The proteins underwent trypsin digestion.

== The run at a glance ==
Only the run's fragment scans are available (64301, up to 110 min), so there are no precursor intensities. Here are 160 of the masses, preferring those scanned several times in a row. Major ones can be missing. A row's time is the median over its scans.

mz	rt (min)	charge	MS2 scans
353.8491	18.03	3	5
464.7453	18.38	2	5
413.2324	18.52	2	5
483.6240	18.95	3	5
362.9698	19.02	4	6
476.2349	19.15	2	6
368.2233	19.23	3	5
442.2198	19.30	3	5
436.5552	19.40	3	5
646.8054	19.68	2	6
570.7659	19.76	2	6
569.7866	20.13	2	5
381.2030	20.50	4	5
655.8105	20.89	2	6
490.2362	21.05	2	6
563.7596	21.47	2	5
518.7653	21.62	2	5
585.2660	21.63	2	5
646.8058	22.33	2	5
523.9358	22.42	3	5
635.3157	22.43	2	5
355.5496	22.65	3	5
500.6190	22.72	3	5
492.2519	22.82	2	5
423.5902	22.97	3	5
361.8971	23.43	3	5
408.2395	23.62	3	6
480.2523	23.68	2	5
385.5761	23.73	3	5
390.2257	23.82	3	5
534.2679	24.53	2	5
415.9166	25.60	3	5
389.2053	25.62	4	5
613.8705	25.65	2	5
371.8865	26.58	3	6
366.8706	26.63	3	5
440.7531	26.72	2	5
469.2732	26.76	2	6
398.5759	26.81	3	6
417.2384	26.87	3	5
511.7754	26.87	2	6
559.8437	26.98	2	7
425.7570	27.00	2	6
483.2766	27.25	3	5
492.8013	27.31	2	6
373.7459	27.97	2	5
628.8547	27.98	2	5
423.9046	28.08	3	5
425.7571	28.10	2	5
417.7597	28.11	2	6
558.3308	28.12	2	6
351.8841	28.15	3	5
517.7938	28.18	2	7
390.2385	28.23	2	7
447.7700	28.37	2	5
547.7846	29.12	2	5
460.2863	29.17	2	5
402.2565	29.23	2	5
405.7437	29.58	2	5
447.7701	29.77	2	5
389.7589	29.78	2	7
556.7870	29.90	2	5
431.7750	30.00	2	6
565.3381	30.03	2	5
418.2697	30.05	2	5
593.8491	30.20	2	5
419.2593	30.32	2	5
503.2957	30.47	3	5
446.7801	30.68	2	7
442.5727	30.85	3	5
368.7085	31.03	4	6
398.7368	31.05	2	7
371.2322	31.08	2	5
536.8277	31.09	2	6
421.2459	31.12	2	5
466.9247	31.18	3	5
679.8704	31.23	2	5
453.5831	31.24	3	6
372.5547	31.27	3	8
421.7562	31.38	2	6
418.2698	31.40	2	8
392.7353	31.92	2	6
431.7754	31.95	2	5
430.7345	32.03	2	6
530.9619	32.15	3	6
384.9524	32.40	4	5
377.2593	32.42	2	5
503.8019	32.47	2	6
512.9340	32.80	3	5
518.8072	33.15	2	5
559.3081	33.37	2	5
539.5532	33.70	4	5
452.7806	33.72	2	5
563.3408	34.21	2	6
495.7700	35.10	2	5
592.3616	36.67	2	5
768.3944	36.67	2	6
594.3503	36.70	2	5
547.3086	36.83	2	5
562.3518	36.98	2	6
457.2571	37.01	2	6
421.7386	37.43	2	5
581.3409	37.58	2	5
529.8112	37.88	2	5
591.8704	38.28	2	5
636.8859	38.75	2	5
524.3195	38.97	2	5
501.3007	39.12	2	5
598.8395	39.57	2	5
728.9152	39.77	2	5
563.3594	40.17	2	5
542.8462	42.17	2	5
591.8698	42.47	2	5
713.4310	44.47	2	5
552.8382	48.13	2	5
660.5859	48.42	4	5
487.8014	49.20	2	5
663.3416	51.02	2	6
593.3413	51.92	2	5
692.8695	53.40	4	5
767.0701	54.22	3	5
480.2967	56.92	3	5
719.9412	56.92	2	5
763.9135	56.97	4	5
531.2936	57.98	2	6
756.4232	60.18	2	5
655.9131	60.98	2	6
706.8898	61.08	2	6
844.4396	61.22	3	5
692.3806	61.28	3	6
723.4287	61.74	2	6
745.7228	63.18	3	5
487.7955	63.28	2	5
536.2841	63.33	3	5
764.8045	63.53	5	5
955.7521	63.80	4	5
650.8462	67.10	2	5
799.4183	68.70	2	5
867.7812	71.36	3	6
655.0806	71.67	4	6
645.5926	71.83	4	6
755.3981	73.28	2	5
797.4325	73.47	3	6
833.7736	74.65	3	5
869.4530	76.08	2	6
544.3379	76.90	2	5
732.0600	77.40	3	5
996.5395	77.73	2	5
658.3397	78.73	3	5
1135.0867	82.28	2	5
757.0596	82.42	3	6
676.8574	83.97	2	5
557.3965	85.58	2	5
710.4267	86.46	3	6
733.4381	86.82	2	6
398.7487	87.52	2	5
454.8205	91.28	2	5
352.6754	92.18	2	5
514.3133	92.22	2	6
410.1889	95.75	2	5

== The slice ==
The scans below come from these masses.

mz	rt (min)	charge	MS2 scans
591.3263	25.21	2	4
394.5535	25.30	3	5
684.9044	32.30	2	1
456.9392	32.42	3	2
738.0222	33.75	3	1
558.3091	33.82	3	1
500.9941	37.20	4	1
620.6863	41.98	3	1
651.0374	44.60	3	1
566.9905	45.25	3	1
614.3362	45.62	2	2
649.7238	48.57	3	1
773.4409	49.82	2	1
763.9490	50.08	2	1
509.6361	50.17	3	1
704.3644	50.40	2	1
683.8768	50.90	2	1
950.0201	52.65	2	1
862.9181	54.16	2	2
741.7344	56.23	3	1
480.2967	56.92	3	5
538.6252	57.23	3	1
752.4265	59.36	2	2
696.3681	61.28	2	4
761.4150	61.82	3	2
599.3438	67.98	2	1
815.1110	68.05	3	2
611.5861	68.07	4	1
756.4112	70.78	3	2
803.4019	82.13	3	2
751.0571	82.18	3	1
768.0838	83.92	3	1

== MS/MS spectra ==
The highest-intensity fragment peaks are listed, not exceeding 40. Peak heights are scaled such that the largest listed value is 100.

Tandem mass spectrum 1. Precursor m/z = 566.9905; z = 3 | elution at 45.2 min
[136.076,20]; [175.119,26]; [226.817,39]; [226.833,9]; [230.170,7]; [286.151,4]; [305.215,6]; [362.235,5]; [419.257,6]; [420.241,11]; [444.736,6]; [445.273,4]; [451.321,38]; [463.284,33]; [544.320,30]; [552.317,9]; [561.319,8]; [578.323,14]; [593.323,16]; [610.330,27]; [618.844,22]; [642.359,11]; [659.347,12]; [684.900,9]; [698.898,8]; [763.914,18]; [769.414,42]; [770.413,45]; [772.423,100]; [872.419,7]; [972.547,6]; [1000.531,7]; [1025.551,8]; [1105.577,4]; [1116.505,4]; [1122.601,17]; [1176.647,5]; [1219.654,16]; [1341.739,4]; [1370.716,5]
Best hit: (+304.21)-GTPPNLRDQLQR [almost certain]
Peak labels: 175.119 = y_1, 286.151 = y_2-NH3, 305.215 = whole tag, 362.235 = b_1, 445.273 = b_2-H2O, 463.284 = b_2, 544.320 = y_4, 561.319 = parent-NH3(3+), 578.323 = b_8(2+), 610.330 = y_10-NH3(2+), 618.844 = y_10(2+), 642.359 = b_9(2+), 659.347 = y_5, 698.898 = b_10(2+), 1025.551 = y_8-NH3, 1122.601 = y_9-NH3, 1219.654 = y_10-NH3

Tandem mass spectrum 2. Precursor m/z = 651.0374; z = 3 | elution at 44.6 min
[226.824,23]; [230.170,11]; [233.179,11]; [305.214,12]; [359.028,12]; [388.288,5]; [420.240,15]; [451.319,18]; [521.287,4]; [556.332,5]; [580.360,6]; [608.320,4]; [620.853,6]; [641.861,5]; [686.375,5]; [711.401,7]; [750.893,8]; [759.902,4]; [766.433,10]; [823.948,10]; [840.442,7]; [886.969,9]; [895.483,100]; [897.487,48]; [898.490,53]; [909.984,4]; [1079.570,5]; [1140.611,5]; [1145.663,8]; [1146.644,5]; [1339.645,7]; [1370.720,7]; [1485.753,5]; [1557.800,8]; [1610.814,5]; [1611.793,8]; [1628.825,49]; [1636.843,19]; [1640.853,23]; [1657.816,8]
Best hit: (+304.21)-DTSAK(+304.21)EMEK(+304.21) [almost certain]
Peak labels: 305.214 = whole tag, 420.240 = b_1, 451.319 = y_1, 521.287 = b_2, 556.332 = b_5(2+), 580.360 = y_2, 608.320 = b_3, 620.853 = b_6(2+), 686.375 = b_7(2+), 711.401 = y_3, 750.893 = b_8(2+), 766.433 = y_8(2+), 840.442 = y_4

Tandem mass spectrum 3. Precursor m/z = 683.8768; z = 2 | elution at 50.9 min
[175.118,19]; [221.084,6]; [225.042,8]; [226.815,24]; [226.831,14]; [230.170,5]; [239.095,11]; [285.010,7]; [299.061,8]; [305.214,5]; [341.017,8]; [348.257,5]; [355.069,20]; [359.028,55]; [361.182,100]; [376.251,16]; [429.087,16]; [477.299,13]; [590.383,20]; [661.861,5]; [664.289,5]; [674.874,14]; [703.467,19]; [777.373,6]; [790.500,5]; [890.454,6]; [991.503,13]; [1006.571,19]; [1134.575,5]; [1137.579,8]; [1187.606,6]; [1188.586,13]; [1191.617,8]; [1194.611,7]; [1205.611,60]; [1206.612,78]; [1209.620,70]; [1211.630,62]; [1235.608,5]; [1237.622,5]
Best hit: (+304.21)-ATILSTDGER [almost certain]
Peak labels: 175.118 = y_1, 305.214 = whole tag, 348.257 = a_1, 361.182 = y_3, 376.251 = b_1, 477.299 = b_2, 590.383 = b_3, 664.289 = y_6, 674.874 = parent-H2O(2+), 703.467 = b_4, 777.373 = y_7, 790.500 = b_5, 890.454 = y_8, 991.503 = y_9, 1006.571 = b_7

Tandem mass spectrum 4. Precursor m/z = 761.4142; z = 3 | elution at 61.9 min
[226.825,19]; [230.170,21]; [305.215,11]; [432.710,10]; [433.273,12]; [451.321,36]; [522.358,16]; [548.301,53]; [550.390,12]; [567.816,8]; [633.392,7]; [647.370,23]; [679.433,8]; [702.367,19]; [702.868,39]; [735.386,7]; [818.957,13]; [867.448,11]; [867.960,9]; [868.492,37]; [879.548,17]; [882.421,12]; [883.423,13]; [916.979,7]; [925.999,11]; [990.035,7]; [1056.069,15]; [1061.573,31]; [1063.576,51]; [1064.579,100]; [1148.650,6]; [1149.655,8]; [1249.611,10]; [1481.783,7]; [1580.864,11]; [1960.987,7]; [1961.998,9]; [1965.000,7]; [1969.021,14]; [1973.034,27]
Best hit: (+304.21)-DDLSM(+15.99)IAVQGPNAQAK(+304.21) [highly likely]
Peak labels: 305.215 = whole tag, 451.321 = y_1, 522.358 = y_2, 633.392 = y_3-NH3, 735.386 = b_4, 882.421 = b_5, 883.423 = b_5 isotope
Likely interfering peptide: (+304.21)-QDVPSFRPGDTVEVK(+304.21)/3 at m/z 761.43, with 548.301 = b_2, 550.390 = y_2, 647.370 = b_3, 679.433 = y_3, 879.548 = y_5, 1148.650 = y_8

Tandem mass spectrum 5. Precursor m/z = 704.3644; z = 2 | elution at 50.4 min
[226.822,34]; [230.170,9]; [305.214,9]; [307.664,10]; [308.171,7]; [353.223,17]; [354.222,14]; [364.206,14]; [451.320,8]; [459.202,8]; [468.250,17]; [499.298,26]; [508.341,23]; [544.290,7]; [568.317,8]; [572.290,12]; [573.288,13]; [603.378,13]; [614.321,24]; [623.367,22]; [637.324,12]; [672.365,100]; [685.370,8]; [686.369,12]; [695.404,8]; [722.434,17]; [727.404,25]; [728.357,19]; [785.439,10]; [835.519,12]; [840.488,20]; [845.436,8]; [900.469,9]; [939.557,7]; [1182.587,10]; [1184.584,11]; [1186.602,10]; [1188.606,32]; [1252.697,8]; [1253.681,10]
Best hit: (+304.21)-M(+15.99)LDGGDNPLR [highly likely]
Peak labels: 305.214 = whole tag, 307.664 = y_5(2+), 499.298 = y_4, 614.321 = y_5, 672.365 = parent-CH4SO(2+), 728.357 = y_7, 845.436 = b_6-CH4SO

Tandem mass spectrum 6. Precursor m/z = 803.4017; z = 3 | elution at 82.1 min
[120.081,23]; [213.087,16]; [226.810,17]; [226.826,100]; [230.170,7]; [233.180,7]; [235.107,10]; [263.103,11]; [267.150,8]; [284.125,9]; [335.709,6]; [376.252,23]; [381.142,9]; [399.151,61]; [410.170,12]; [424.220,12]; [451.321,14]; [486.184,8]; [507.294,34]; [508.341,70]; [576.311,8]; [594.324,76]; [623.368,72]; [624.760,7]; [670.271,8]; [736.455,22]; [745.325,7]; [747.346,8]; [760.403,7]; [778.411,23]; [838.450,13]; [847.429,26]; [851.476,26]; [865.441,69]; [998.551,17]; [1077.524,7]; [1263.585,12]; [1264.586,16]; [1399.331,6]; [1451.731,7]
Best hit: (+304.21)-AMSPSSPDADFFDIDGK(+304.21) [almost certain]
Peak labels: 120.081 = imm F, 213.087 = PD internal, 235.107 = DF-CO internal, 263.103 = DF internal, 284.125 = PDA internal, 376.252 = b_1, 399.151 = PDAD internal, 410.170 = DFF internal, 451.321 = y_1, 507.294 = b_2, 508.341 = y_2, 576.311 = b_3-H2O, 594.324 = b_3, 623.368 = y_3, 736.455 = y_4, 760.403 = b_5-H2O, 778.411 = b_5, 847.429 = b_6-H2O, 851.476 = y_5, 865.441 = b_6, 998.551 = y_6, 1077.524 = b_8, 1263.585 = b_10, 1264.586 = b_10 isotope

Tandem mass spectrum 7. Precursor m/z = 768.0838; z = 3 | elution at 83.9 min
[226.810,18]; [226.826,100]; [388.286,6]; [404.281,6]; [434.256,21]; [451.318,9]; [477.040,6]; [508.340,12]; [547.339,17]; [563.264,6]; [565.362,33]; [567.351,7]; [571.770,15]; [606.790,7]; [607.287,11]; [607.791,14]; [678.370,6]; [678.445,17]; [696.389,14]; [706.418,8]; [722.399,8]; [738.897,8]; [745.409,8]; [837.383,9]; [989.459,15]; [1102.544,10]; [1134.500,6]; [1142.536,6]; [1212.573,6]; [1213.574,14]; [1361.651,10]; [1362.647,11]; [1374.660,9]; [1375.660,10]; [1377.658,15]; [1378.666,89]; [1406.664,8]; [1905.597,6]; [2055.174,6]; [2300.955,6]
Best hit: (+304.21)-VYESQDDAVEAILGGK(+304.21) [almost certain]
Peak labels: 404.281 = b_1, 451.318 = y_1, 508.340 = y_2, 565.362 = y_3, 567.351 = b_2, 678.370 = b_3-H2O, 678.445 = y_4, 696.389 = b_3, 1212.573 = b_8

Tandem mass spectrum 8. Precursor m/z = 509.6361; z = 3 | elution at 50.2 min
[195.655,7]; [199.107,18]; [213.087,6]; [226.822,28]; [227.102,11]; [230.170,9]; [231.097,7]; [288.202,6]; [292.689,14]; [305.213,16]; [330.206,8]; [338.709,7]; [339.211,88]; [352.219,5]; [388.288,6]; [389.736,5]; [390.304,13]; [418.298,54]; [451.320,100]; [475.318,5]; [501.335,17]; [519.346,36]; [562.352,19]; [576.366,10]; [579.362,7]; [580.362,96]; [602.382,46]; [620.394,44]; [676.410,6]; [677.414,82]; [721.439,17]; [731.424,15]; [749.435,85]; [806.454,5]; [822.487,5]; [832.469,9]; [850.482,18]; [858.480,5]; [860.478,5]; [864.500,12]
Best hit: (+304.21)-ITTETPEK(+304.21) [almost certain]
Peak labels: 199.107 = TP internal, 213.087 = TE-H2O internal, 227.102 = PE internal, 231.097 = TE internal, 305.213 = whole tag, 330.206 = y_3-H2O(2+), 339.211 = y_3(2+), 389.736 = y_4(2+), 390.304 = a_1, 418.298 = b_1, 451.320 = y_1, 501.335 = b_2-H2O, 519.346 = b_2, 562.352 = y_2-H2O, 580.362 = y_2, 602.382 = b_3-H2O, 620.394 = b_3, 677.414 = y_3, 721.439 = a_4, 731.424 = b_4-H2O, 749.435 = b_4, 822.487 = a_5, 832.469 = b_5-H2O, 850.482 = b_5

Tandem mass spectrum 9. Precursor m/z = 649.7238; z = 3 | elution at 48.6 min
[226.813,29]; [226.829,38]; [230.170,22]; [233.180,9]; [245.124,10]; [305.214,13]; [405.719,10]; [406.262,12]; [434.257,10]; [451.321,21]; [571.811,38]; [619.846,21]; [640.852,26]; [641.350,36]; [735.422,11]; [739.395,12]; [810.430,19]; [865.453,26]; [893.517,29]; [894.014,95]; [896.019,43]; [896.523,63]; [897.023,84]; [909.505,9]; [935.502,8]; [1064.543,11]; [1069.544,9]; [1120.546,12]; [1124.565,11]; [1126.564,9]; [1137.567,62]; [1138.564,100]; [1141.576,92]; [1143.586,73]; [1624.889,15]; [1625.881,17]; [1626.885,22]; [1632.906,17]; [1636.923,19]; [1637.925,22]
Best hit: (+304.21)-TSELEAEK(+304.21)K(+304.21) [highly likely]
Peak labels: 305.214 = whole tag, 406.262 = b_1, 451.321 = y_1, 735.422 = b_4, 935.502 = b_6, 1064.543 = b_7
Likely interfering peptide: (+304.21)-EASFAVGASR/2 at m/z 649.85, with 739.395 = b_4, 810.430 = b_5, 865.453 = y_9, 909.505 = b_6

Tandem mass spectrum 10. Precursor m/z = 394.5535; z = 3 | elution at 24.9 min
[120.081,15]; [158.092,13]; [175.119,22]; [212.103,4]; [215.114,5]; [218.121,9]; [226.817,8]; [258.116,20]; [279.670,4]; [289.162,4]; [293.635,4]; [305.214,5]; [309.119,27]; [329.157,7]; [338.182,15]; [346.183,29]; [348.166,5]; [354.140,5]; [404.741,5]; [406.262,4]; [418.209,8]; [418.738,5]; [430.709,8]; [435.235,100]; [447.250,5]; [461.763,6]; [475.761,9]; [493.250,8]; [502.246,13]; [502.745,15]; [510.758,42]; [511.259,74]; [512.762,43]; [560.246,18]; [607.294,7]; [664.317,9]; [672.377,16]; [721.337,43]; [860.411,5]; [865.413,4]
Best hit: (+304.21)-RGGGGFGGGR [almost certain]
Peak labels: 120.081 = imm F, 158.092 = y_1-NH3, 175.119 = y_1, 215.114 = y_2-NH3, 279.670 = b_3-NH3(2+), 289.162 = y_3, 305.214 = whole tag, 329.157 = y_4-NH3, 346.183 = y_4, 418.738 = b_6(2+), 447.250 = b_7(2+), 475.761 = b_8(2+), 493.250 = y_5, 607.294 = y_7, 664.317 = y_8, 672.377 = b_5-NH3, 721.337 = y_9

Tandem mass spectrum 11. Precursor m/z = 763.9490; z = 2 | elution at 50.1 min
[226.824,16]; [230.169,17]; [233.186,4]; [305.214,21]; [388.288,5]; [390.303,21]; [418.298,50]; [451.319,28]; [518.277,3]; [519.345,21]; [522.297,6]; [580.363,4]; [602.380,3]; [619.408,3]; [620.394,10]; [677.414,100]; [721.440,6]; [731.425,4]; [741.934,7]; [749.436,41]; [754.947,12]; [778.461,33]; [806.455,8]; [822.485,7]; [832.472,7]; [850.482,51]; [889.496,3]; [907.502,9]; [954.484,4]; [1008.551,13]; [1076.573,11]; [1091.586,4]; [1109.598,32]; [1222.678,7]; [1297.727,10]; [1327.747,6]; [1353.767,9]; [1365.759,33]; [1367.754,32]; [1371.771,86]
The same neutral mass as scan 8, in a different charge state and at about the same time. The peaks in common include that scan's b_1, b_2, b_3, b_4, b_5, y_1, y_2 and y_3.
Best hit: (+304.21)-ITTETPEK(+304.21) [almost certain]
Peak labels: 305.214 = whole tag, 390.303 = a_1, 418.298 = b_1, 451.319 = y_1, 519.345 = b_2, 580.363 = y_2, 602.380 = b_3-H2O, 620.394 = b_3, 677.414 = y_3, 721.440 = a_4, 731.425 = b_4-H2O, 749.436 = b_4, 754.947 = parent-H2O(2+), 778.461 = y_4, 822.485 = a_5, 832.472 = b_5-H2O, 850.482 = b_5, 889.496 = y_5-H2O, 907.502 = y_5, 1008.551 = y_6, 1076.573 = b_7, 1091.586 = y_7-H2O, 1109.598 = y_7

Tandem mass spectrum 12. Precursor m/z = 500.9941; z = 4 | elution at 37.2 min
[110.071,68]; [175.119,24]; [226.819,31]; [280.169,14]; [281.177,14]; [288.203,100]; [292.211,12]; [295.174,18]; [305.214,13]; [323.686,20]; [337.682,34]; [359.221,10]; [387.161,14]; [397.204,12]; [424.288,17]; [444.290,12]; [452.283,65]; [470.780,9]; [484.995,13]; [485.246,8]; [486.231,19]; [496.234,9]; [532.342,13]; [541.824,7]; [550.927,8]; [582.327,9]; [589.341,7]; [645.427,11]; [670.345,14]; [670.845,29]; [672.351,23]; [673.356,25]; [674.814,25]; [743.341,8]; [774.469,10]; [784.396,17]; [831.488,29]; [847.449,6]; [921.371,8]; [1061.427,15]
Best hit: (+304.21)-FHGM(+15.99)YQQDDRDIR [almost certain]
Peak labels: 110.071 = imm H, 175.119 = y_1, 280.169 = y_4(2+), 288.203 = y_2, 295.174 = b_2(2+), 305.214 = whole tag, 323.686 = b_3(2+), 337.682 = y_5(2+), 387.161 = DDR internal, 397.204 = b_4(2+), 424.288 = a_1, 452.283 = b_1, 484.995 = parent-CH4SO(4+), 485.246 = parent-CH4SO(4+) isotope, 589.341 = b_2

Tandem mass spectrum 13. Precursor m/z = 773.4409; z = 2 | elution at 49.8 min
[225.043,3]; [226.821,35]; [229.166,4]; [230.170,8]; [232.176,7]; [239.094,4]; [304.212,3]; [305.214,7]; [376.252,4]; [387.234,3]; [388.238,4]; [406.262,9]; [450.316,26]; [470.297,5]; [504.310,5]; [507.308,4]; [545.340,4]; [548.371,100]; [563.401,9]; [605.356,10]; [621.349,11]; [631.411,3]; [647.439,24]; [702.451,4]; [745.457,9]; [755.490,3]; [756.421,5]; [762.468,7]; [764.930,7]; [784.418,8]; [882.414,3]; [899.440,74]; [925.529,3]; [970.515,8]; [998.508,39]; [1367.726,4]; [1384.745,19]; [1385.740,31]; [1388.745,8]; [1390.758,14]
Best hit: (+304.21)-TTNYDVPK(+304.21) [almost certain]
Peak labels: 305.214 = whole tag, 406.262 = b_1, 507.308 = b_2, 548.371 = y_2, 621.349 = b_3, 647.439 = y_3, 756.421 = a_4, 762.468 = y_4, 764.930 = parent-NH3(2+), 784.418 = b_4, 882.414 = b_5-NH3, 899.440 = b_5, 925.529 = y_5, 970.515 = a_6, 998.508 = b_6

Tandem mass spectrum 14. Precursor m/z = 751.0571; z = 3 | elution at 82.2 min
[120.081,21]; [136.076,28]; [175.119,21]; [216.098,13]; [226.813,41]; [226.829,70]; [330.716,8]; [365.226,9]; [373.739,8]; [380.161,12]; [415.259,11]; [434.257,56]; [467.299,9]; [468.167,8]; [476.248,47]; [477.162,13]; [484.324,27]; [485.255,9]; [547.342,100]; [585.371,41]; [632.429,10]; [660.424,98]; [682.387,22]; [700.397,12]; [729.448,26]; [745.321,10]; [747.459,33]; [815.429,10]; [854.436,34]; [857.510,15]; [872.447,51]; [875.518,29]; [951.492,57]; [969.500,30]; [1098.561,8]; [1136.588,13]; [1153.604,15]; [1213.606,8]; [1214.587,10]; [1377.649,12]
Best hit: no peptide assigned

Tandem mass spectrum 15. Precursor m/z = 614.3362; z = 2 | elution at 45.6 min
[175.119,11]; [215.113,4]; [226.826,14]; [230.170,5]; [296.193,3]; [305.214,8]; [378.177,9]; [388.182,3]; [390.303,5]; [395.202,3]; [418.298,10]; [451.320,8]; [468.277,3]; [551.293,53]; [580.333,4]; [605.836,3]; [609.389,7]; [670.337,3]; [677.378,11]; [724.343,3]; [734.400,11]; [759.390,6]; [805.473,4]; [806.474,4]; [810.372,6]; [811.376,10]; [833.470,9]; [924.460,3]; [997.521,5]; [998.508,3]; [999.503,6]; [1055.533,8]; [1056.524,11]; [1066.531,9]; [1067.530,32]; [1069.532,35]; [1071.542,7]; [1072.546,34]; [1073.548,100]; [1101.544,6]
Best hit: (+304.21)-ISGDGVYGR [almost certain]
Peak labels: 175.119 = y_1, 215.113 = y_2-NH3, 305.214 = whole tag, 378.177 = y_3-NH3, 390.303 = a_1, 395.202 = y_3, 418.298 = b_1, 551.293 = y_5, 677.378 = b_4, 734.400 = b_5, 805.473 = a_6, 810.372 = y_8, 833.470 = b_6

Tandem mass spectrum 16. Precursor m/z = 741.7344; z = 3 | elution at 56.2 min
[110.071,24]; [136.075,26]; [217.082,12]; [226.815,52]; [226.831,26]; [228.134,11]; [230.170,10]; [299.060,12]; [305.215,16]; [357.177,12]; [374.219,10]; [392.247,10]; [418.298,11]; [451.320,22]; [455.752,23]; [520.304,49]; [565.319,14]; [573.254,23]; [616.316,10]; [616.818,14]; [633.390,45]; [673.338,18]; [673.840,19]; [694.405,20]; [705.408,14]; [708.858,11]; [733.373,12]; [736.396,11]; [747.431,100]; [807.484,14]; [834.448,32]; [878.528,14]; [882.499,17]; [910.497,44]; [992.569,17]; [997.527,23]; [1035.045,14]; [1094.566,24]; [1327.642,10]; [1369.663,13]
Best hit: (+304.21)-LASEEPYHNALNEK(+304.21) [almost certain]
Peak labels: 110.071 = imm H, 136.075 = imm Y, 305.215 = whole tag, 357.177 = LNE internal, 418.298 = b_1, 451.320 = y_1, 565.319 = y_7(2+), 616.316 = b_8(2+), 616.818 = b_8(2+) isotope, 673.338 = b_9(2+), 673.840 = b_9(2+) isotope, 694.405 = y_3, 705.408 = b_4, 708.858 = b_10(2+), 807.484 = y_4, 834.448 = b_5, 878.528 = y_5, 992.569 = y_6, 1094.566 = b_7

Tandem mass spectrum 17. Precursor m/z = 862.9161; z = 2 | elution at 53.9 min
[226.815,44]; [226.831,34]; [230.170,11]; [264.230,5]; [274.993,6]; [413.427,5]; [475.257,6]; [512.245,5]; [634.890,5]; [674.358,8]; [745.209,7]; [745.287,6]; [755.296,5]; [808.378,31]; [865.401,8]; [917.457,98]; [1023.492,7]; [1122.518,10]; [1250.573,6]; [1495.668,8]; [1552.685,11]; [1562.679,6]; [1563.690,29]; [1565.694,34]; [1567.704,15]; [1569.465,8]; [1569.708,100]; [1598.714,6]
Best hit: (+304.21)-D(-18.01)GYADGWAQAGTAR [less likely]; (+304.21)-DGYAD(-18.01)GWAQAGTAR [less likely]
Too few site-determining ions to place the modification firmly.
Peak labels (top candidate): 475.257 = y_5, 674.358 = y_7, 808.378 = b_5, 865.401 = b_6, 917.457 = y_9, 1122.518 = b_8, 1250.573 = b_9

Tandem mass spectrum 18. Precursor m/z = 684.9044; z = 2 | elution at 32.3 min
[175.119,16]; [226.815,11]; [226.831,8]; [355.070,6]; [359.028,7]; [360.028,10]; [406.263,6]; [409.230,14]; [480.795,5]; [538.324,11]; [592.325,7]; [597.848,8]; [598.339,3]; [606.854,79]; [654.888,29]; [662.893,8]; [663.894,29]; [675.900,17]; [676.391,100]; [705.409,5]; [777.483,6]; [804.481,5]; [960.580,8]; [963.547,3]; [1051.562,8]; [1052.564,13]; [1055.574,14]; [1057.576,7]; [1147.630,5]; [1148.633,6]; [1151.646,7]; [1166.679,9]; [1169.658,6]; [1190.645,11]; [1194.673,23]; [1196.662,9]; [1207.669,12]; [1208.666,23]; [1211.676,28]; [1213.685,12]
Best hit: (+304.21)-TGELVRPHR [almost certain]
Peak labels: 175.119 = y_1, 406.263 = b_1, 409.230 = y_3, 480.795 = b_6(2+), 592.325 = b_3, 597.848 = b_8(2+), 675.900 = parent-H2O(2+), 676.391 = parent-NH3(2+), 705.409 = b_4, 777.483 = y_6, 804.481 = b_5, 960.580 = b_6, 963.547 = y_8

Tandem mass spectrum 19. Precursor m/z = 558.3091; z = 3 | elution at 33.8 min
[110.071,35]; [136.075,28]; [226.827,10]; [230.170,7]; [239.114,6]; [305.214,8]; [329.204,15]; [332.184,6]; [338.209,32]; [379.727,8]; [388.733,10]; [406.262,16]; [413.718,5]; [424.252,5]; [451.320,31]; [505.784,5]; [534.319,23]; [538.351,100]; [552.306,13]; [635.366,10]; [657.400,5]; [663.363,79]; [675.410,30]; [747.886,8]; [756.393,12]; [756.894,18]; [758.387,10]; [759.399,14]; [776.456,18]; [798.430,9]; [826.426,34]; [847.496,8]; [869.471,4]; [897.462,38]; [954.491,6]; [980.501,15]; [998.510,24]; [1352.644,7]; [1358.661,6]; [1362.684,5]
Best hit: (+304.21)-TQEYATHSK(+304.21) [almost certain]
Peak labels: 110.071 = imm H, 136.075 = imm Y, 239.114 = TH internal, 305.214 = whole tag, 329.204 = y_3-H2O(2+), 338.209 = y_3(2+), 379.727 = y_4-H2O(2+), 388.733 = y_4(2+), 406.262 = b_1, 424.252 = y_5(2+), 451.320 = y_1, 505.784 = y_6(2+), 534.319 = b_2, 538.351 = y_2, 552.306 = parent-H2O(3+), 635.366 = a_3, 657.400 = y_3-H2O, 663.363 = b_3, 675.410 = y_3, 776.456 = y_4, 798.430 = a_4, 826.426 = b_4, 847.496 = y_5, 869.471 = a_5, 897.462 = b_5, 980.501 = b_6-H2O, 998.510 = b_6

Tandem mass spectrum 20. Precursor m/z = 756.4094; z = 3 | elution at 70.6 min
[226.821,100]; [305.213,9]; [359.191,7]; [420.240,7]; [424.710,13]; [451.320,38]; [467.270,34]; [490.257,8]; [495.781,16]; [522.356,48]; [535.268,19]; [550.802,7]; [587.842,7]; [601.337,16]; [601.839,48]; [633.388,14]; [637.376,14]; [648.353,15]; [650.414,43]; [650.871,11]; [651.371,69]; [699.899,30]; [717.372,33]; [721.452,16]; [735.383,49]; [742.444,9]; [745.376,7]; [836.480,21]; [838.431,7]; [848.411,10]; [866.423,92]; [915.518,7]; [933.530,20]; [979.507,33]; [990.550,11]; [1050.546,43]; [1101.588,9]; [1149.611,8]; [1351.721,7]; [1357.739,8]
Relative to scan 4, the neutral mass is about 15.01 Da lighter. The peaks in common include that scan's b_4, y_1 and y_2.
Best hit: (+304.21)-DDLSMIAVQGPN(+0.98)AQAK(+304.21) [almost certain]
Peak labels: 305.213 = whole tag, 420.240 = b_1, 451.320 = y_1, 467.270 = y_6(2+), 495.781 = y_7(2+), 522.356 = y_2, 535.268 = b_2, 633.388 = y_3-NH3, 648.353 = b_3, 650.414 = y_3, 717.372 = b_4-H2O, 721.452 = y_4, 735.383 = b_4, 836.480 = y_5, 838.431 = a_5, 848.411 = b_5-H2O, 866.423 = b_5, 933.530 = y_6, 979.507 = b_6, 990.550 = y_7, 1050.546 = b_7, 1101.588 = y_8-NH3, 1149.611 = b_8

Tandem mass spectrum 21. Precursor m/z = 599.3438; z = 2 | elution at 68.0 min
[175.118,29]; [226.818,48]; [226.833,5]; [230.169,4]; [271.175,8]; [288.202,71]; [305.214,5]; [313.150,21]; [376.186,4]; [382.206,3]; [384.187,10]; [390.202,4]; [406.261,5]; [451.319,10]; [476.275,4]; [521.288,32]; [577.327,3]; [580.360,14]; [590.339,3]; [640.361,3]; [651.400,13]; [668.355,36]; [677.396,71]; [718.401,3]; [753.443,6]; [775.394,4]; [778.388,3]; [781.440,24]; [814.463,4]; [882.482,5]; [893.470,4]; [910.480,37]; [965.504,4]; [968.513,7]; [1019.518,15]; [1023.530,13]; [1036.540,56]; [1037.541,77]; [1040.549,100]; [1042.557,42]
Best hit: (+304.21)-TDFIELR [almost certain]
Peak labels: 175.118 = y_1, 271.175 = y_2-NH3, 288.202 = y_2, 305.214 = whole tag, 376.186 = DFI internal, 390.202 = FIE internal, 406.261 = b_1, 521.288 = b_2, 590.339 = parent-H2O(2+), 640.361 = a_3, 668.355 = b_3, 677.396 = y_5, 753.443 = a_4, 775.394 = y_6-NH3, 781.440 = b_4, 882.482 = a_5, 910.480 = b_5

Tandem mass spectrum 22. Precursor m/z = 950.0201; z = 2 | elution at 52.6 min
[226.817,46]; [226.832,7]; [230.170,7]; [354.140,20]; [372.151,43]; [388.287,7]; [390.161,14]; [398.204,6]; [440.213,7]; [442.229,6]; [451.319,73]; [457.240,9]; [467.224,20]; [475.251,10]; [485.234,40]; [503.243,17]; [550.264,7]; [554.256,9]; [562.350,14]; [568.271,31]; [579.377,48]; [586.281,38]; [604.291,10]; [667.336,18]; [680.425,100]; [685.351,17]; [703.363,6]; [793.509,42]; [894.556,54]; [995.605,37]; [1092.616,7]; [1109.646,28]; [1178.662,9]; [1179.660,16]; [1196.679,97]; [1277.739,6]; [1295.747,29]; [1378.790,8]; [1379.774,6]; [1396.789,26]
Best hit: unknown

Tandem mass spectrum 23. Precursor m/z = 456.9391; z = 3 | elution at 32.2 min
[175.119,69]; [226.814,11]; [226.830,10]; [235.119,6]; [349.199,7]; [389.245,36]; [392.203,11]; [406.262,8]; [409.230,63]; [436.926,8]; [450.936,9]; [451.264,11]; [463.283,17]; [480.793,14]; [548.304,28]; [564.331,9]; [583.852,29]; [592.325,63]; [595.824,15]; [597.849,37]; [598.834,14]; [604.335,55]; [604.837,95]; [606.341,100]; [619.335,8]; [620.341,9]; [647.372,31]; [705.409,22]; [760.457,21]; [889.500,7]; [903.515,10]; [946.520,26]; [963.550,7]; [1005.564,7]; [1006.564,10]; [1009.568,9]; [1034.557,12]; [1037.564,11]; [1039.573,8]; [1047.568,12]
Same neutral mass as scan 18, at another charge and at about the same time. Shared peaks include scan 18's b_1, b_3, b_4, b_6(2+), b_8(2+), y_1, y_3 and y_8.
Best hit: (+304.21)-TGELVRPHR [almost certain]
Peak labels: 175.119 = y_1, 235.119 = PH internal, 389.245 = y_6(2+), 392.203 = y_3-NH3, 406.262 = b_1, 409.230 = y_3, 450.936 = parent-H2O(3+), 451.264 = parent-NH3(3+), 463.283 = b_2, 480.793 = b_6(2+), 548.304 = y_4-NH3, 564.331 = a_3, 592.325 = b_3, 597.849 = b_8(2+), 647.372 = y_5-NH3, 705.409 = b_4, 760.457 = y_6-NH3, 889.500 = y_7-NH3, 946.520 = y_8-NH3, 963.550 = y_8

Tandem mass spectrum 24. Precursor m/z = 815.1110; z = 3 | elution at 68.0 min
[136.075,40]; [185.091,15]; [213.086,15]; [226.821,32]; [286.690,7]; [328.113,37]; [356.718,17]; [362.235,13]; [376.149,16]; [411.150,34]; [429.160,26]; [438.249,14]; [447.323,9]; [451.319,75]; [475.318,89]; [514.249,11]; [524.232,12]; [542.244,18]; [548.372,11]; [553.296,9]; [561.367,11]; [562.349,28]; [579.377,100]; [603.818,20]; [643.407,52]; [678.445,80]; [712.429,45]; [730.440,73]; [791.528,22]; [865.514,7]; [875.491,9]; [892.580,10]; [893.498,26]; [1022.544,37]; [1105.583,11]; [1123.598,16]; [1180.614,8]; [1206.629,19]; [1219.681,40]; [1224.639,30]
Best hit: (+304.21)-GLPASYETTPDDTLVQK(+304.21) [almost certain]
Peak labels: 136.075 = imm Y, 185.091 = PD-CO internal, 213.086 = PD internal, 328.113 = PDD internal, 362.235 = b_1, 429.160 = TPDD internal, 447.323 = a_2, 451.319 = y_1, 475.318 = b_2, 542.244 = PDDTL internal, 561.367 = y_2-H2O, 562.349 = y_2-NH3, 579.377 = y_2, 643.407 = b_4, 678.445 = y_3, 712.429 = b_5-H2O, 730.440 = b_5, 791.528 = y_4, 875.491 = b_6-H2O, 892.580 = y_5, 893.498 = b_6, 1022.544 = b_7, 1105.583 = b_8-H2O, 1123.598 = b_8, 1206.629 = b_9-H2O, 1219.681 = y_8, 1224.639 = b_9

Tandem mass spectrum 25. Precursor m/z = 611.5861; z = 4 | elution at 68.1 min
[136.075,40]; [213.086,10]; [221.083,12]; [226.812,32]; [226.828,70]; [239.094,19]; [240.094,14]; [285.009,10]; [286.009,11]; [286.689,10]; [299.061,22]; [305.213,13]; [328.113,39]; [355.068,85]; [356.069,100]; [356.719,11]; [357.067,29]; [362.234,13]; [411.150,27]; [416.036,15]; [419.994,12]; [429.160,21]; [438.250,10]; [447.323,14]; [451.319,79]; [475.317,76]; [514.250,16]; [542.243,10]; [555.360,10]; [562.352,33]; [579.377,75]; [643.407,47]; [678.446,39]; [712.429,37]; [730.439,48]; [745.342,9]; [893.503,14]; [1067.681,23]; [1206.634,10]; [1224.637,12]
The same neutral mass as scan 24, at another charge and at about the same time. Shared peaks include scan 24's b_2, b_4, b_5, b_6, b_9, y_1, y_2 and y_3.
Best hit: (+304.21)-GLPASYETTPDDTLVQK(+304.21) [almost certain]
Peak labels: 136.075 = imm Y, 213.086 = PD internal, 305.213 = whole tag, 328.113 = PDD internal, 362.234 = b_1, 429.160 = TPDD internal, 447.323 = a_2, 451.319 = y_1, 475.317 = b_2, 542.243 = PDDTL internal, 562.352 = y_2-NH3, 579.377 = y_2, 643.407 = b_4, 678.446 = y_3, 712.429 = b_5-H2O, 730.439 = b_5, 893.503 = b_6, 1206.634 = b_9-H2O, 1224.637 = b_9

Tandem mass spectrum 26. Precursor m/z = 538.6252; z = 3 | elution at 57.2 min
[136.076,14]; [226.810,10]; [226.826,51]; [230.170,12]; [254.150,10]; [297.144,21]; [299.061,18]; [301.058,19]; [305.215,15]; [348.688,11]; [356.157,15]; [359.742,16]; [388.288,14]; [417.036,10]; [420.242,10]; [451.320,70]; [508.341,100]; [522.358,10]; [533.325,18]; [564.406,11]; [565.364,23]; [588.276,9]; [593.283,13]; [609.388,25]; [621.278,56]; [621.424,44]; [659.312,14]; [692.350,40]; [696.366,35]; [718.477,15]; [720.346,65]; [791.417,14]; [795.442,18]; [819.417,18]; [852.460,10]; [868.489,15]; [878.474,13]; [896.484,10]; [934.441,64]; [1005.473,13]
Best hit: RDWYVVDATGK(+304.21) [almost certain]
Peak labels: 136.076 = imm Y, 305.215 = whole tag, 451.320 = y_1, 508.341 = y_2, 593.283 = a_4, 609.388 = y_3, 621.278 = b_4, 692.350 = a_5, 720.346 = b_5, 791.417 = a_6, 819.417 = b_6, 934.441 = b_7, 1005.473 = b_8

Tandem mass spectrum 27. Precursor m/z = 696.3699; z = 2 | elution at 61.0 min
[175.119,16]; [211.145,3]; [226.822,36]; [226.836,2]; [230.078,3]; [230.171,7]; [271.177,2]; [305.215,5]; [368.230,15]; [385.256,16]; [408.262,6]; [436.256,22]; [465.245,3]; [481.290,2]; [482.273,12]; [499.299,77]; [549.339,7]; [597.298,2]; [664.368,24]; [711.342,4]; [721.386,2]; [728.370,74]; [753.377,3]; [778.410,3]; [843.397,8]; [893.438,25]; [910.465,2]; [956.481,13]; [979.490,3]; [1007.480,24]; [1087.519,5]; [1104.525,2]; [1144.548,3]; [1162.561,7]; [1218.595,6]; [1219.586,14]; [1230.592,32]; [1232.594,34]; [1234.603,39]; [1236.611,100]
Best hit: (+304.21)-MLDGGDNPLR [almost certain]
Peak labels: 175.119 = y_1, 211.145 = PL internal, 230.078 = DN internal, 271.177 = y_2-NH3, 305.215 = whole tag, 368.230 = y_3-NH3, 385.256 = y_3, 408.262 = a_1, 436.256 = b_1, 481.290 = y_4-H2O, 482.273 = y_4-NH3, 499.299 = y_4, 549.339 = b_2, 597.298 = y_5-NH3, 664.368 = b_3, 711.342 = y_7-NH3, 721.386 = b_4, 728.370 = y_7, 778.410 = b_5, 843.397 = y_8, 893.438 = b_6, 956.481 = y_9, 979.490 = a_7, 1007.480 = b_7, 1104.525 = b_8

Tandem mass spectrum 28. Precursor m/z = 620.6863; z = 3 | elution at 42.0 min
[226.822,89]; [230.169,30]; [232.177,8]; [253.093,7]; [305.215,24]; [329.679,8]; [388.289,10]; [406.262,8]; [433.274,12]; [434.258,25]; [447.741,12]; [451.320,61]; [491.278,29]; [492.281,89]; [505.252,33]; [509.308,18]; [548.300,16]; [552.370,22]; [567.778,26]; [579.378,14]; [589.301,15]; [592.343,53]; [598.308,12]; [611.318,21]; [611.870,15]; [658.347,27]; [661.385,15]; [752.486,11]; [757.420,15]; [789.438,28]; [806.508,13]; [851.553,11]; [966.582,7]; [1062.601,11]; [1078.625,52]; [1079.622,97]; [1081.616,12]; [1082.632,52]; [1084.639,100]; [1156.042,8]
Best hit: (+304.21)-ESHVHDVSITK(+304.21) [almost certain]
Peak labels: 305.215 = whole tag, 329.679 = b_3(2+), 406.262 = a_1, 434.258 = b_1, 447.741 = b_5(2+), 451.320 = y_1, 505.252 = b_6(2+), 552.370 = y_2, 589.301 = b_8-H2O(2+), 598.308 = b_8(2+), 658.347 = b_3, 661.385 = y_9-H2O(2+), 752.486 = y_4, 757.420 = b_4, 851.553 = y_5, 966.582 = y_6

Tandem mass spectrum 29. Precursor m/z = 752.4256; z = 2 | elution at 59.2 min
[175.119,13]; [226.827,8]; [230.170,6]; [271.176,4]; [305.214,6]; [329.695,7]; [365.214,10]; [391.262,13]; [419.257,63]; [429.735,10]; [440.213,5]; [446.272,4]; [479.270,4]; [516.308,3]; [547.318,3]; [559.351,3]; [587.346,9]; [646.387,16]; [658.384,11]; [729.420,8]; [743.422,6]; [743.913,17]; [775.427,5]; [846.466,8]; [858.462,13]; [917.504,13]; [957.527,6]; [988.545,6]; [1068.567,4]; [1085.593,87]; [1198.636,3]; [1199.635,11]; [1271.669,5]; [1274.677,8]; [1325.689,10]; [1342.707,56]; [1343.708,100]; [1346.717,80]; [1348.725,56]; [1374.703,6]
Best hit: (+304.21)-NPAAAEVTSALR [almost certain]
Peak labels: 175.119 = y_1, 271.176 = y_2-NH3, 305.214 = whole tag, 391.262 = a_1, 419.257 = b_1, 440.213 = PAAAE internal, 446.272 = y_4, 516.308 = b_2, 547.318 = y_5, 559.351 = a_3, 587.346 = b_3, 646.387 = y_6, 658.384 = b_4, 729.420 = b_5, 743.422 = parent-H2O(2+), 743.913 = parent-NH3(2+), 775.427 = y_7, 846.466 = y_8, 858.462 = b_6, 917.504 = y_9, 957.527 = b_7, 988.545 = y_10, 1068.567 = y_11-NH3, 1085.593 = y_11, 1198.636 = b_10-H2O

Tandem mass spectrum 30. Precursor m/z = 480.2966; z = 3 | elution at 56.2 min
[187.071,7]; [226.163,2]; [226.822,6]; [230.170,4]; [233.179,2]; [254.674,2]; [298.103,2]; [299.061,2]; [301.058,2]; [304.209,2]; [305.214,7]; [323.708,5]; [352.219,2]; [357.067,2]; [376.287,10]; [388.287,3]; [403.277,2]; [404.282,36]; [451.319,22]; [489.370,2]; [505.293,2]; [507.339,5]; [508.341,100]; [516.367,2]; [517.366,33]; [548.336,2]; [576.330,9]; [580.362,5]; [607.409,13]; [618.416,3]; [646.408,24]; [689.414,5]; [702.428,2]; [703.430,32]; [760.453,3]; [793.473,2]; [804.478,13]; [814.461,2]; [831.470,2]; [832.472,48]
Best hit: (+304.21)-VIEGEVGK(+304.21) [almost certain]
Peak labels: 187.071 = EG internal, 226.163 = y_1(2+), 254.674 = y_2(2+), 304.209 = y_3(2+), 305.214 = whole tag, 376.287 = a_1, 404.282 = b_1, 451.319 = y_1, 489.370 = a_2, 508.341 = y_2, 517.366 = b_2, 607.409 = y_3, 618.416 = a_3, 646.408 = b_3, 703.430 = b_4, 793.473 = y_5, 804.478 = a_5, 814.461 = b_5-H2O, 832.472 = b_5

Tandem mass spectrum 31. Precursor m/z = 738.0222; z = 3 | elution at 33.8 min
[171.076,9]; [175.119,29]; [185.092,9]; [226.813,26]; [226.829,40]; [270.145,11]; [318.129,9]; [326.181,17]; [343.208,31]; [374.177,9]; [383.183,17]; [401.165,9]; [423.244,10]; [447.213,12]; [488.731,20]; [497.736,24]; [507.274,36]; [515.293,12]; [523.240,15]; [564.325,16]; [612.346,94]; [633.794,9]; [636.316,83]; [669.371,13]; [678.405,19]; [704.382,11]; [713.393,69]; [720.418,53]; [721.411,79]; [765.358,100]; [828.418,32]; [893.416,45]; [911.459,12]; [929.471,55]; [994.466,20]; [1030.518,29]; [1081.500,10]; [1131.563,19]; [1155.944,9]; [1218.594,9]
Best hit: (+304.21)-SDEEQTSTTTDTPATPAR [almost certain]
Peak labels: 175.119 = y_1, 270.145 = TPA internal, 318.129 = TTD internal, 326.181 = y_3-NH3, 343.208 = y_3, 507.274 = b_2, 515.293 = y_5, 612.346 = y_6, 636.316 = b_3, 713.393 = y_7, 765.358 = b_4, 828.418 = y_8, 893.416 = b_5, 911.459 = y_9-H2O, 929.471 = y_9, 994.466 = b_6, 1030.518 = y_10, 1081.500 = b_7, 1131.563 = y_11, 1218.594 = y_12

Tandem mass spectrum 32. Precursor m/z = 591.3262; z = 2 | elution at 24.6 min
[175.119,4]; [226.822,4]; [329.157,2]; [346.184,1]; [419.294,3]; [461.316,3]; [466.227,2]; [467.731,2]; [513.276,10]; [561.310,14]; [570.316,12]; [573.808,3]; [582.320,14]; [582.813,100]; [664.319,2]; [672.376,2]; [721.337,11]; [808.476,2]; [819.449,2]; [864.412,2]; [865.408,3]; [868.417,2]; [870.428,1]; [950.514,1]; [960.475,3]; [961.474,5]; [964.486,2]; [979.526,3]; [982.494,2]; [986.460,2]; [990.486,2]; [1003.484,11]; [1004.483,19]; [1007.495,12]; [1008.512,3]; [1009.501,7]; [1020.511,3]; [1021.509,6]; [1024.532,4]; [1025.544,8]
The same neutral mass as scan 10, at another charge and at about the same time. Shared peaks include scan 10's y_1, y_4, y_8 and y_9.
Best hit: (+304.21)-RGGGGFGGGR [almost certain]
Peak labels: 175.119 = y_1, 329.157 = y_4-NH3, 346.184 = y_4, 461.316 = b_1, 582.320 = parent-H2O(2+), 582.813 = parent-NH3(2+), 664.319 = y_8, 672.376 = b_5-NH3, 721.337 = y_9, 819.449 = b_6-NH3, 950.514 = b_8

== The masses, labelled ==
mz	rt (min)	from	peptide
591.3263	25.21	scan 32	(+304.21)-RGGGGFGGGR
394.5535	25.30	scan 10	(+304.21)-RGGGGFGGGR
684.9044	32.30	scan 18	(+304.21)-TGELVRPHR
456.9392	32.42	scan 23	(+304.21)-TGELVRPHR
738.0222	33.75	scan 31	(+304.21)-SDEEQTSTTTDTPATPAR
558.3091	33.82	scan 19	(+304.21)-TQEYATHSK(+304.21)
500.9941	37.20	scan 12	(+304.21)-FHGM(+15.99)YQQDDRDIR
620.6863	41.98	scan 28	(+304.21)-ESHVHDVSITK(+304.21)
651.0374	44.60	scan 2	(+304.21)-DTSAK(+304.21)EMEK(+304.21)
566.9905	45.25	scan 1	(+304.21)-GTPPNLRDQLQR
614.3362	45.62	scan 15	(+304.21)-ISGDGVYGR
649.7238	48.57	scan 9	(+304.21)-TSELEAEK(+304.21)K(+304.21)
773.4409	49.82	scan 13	(+304.21)-TTNYDVPK(+304.21)
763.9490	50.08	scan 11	(+304.21)-ITTETPEK(+304.21)
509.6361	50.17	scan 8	(+304.21)-ITTETPEK(+304.21)
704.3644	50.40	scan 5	(+304.21)-M(+15.99)LDGGDNPLR
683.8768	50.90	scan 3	(+304.21)-ATILSTDGER
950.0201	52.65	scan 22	unknown
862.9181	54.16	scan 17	(+304.21)-D(-18.01)GYADGWAQAGTAR (only a guess)
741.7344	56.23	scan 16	(+304.21)-LASEEPYHNALNEK(+304.21)
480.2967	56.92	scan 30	(+304.21)-VIEGEVGK(+304.21)
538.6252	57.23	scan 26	RDWYVVDATGK(+304.21)
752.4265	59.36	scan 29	(+304.21)-NPAAAEVTSALR
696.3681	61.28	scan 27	(+304.21)-MLDGGDNPLR
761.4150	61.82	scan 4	(+304.21)-DDLSM(+15.99)IAVQGPNAQAK(+304.21)
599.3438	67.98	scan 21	(+304.21)-TDFIELR
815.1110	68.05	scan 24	(+304.21)-GLPASYETTPDDTLVQK(+304.21)
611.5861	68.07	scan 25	(+304.21)-GLPASYETTPDDTLVQK(+304.21)
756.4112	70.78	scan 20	(+304.21)-DDLSMIAVQGPN(+0.98)AQAK(+304.21)
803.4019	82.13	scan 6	(+304.21)-AMSPSSPDADFFDIDGK(+304.21)
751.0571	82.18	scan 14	unknown
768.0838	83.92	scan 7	(+304.21)-VYESQDDAVEAILGGK(+304.21)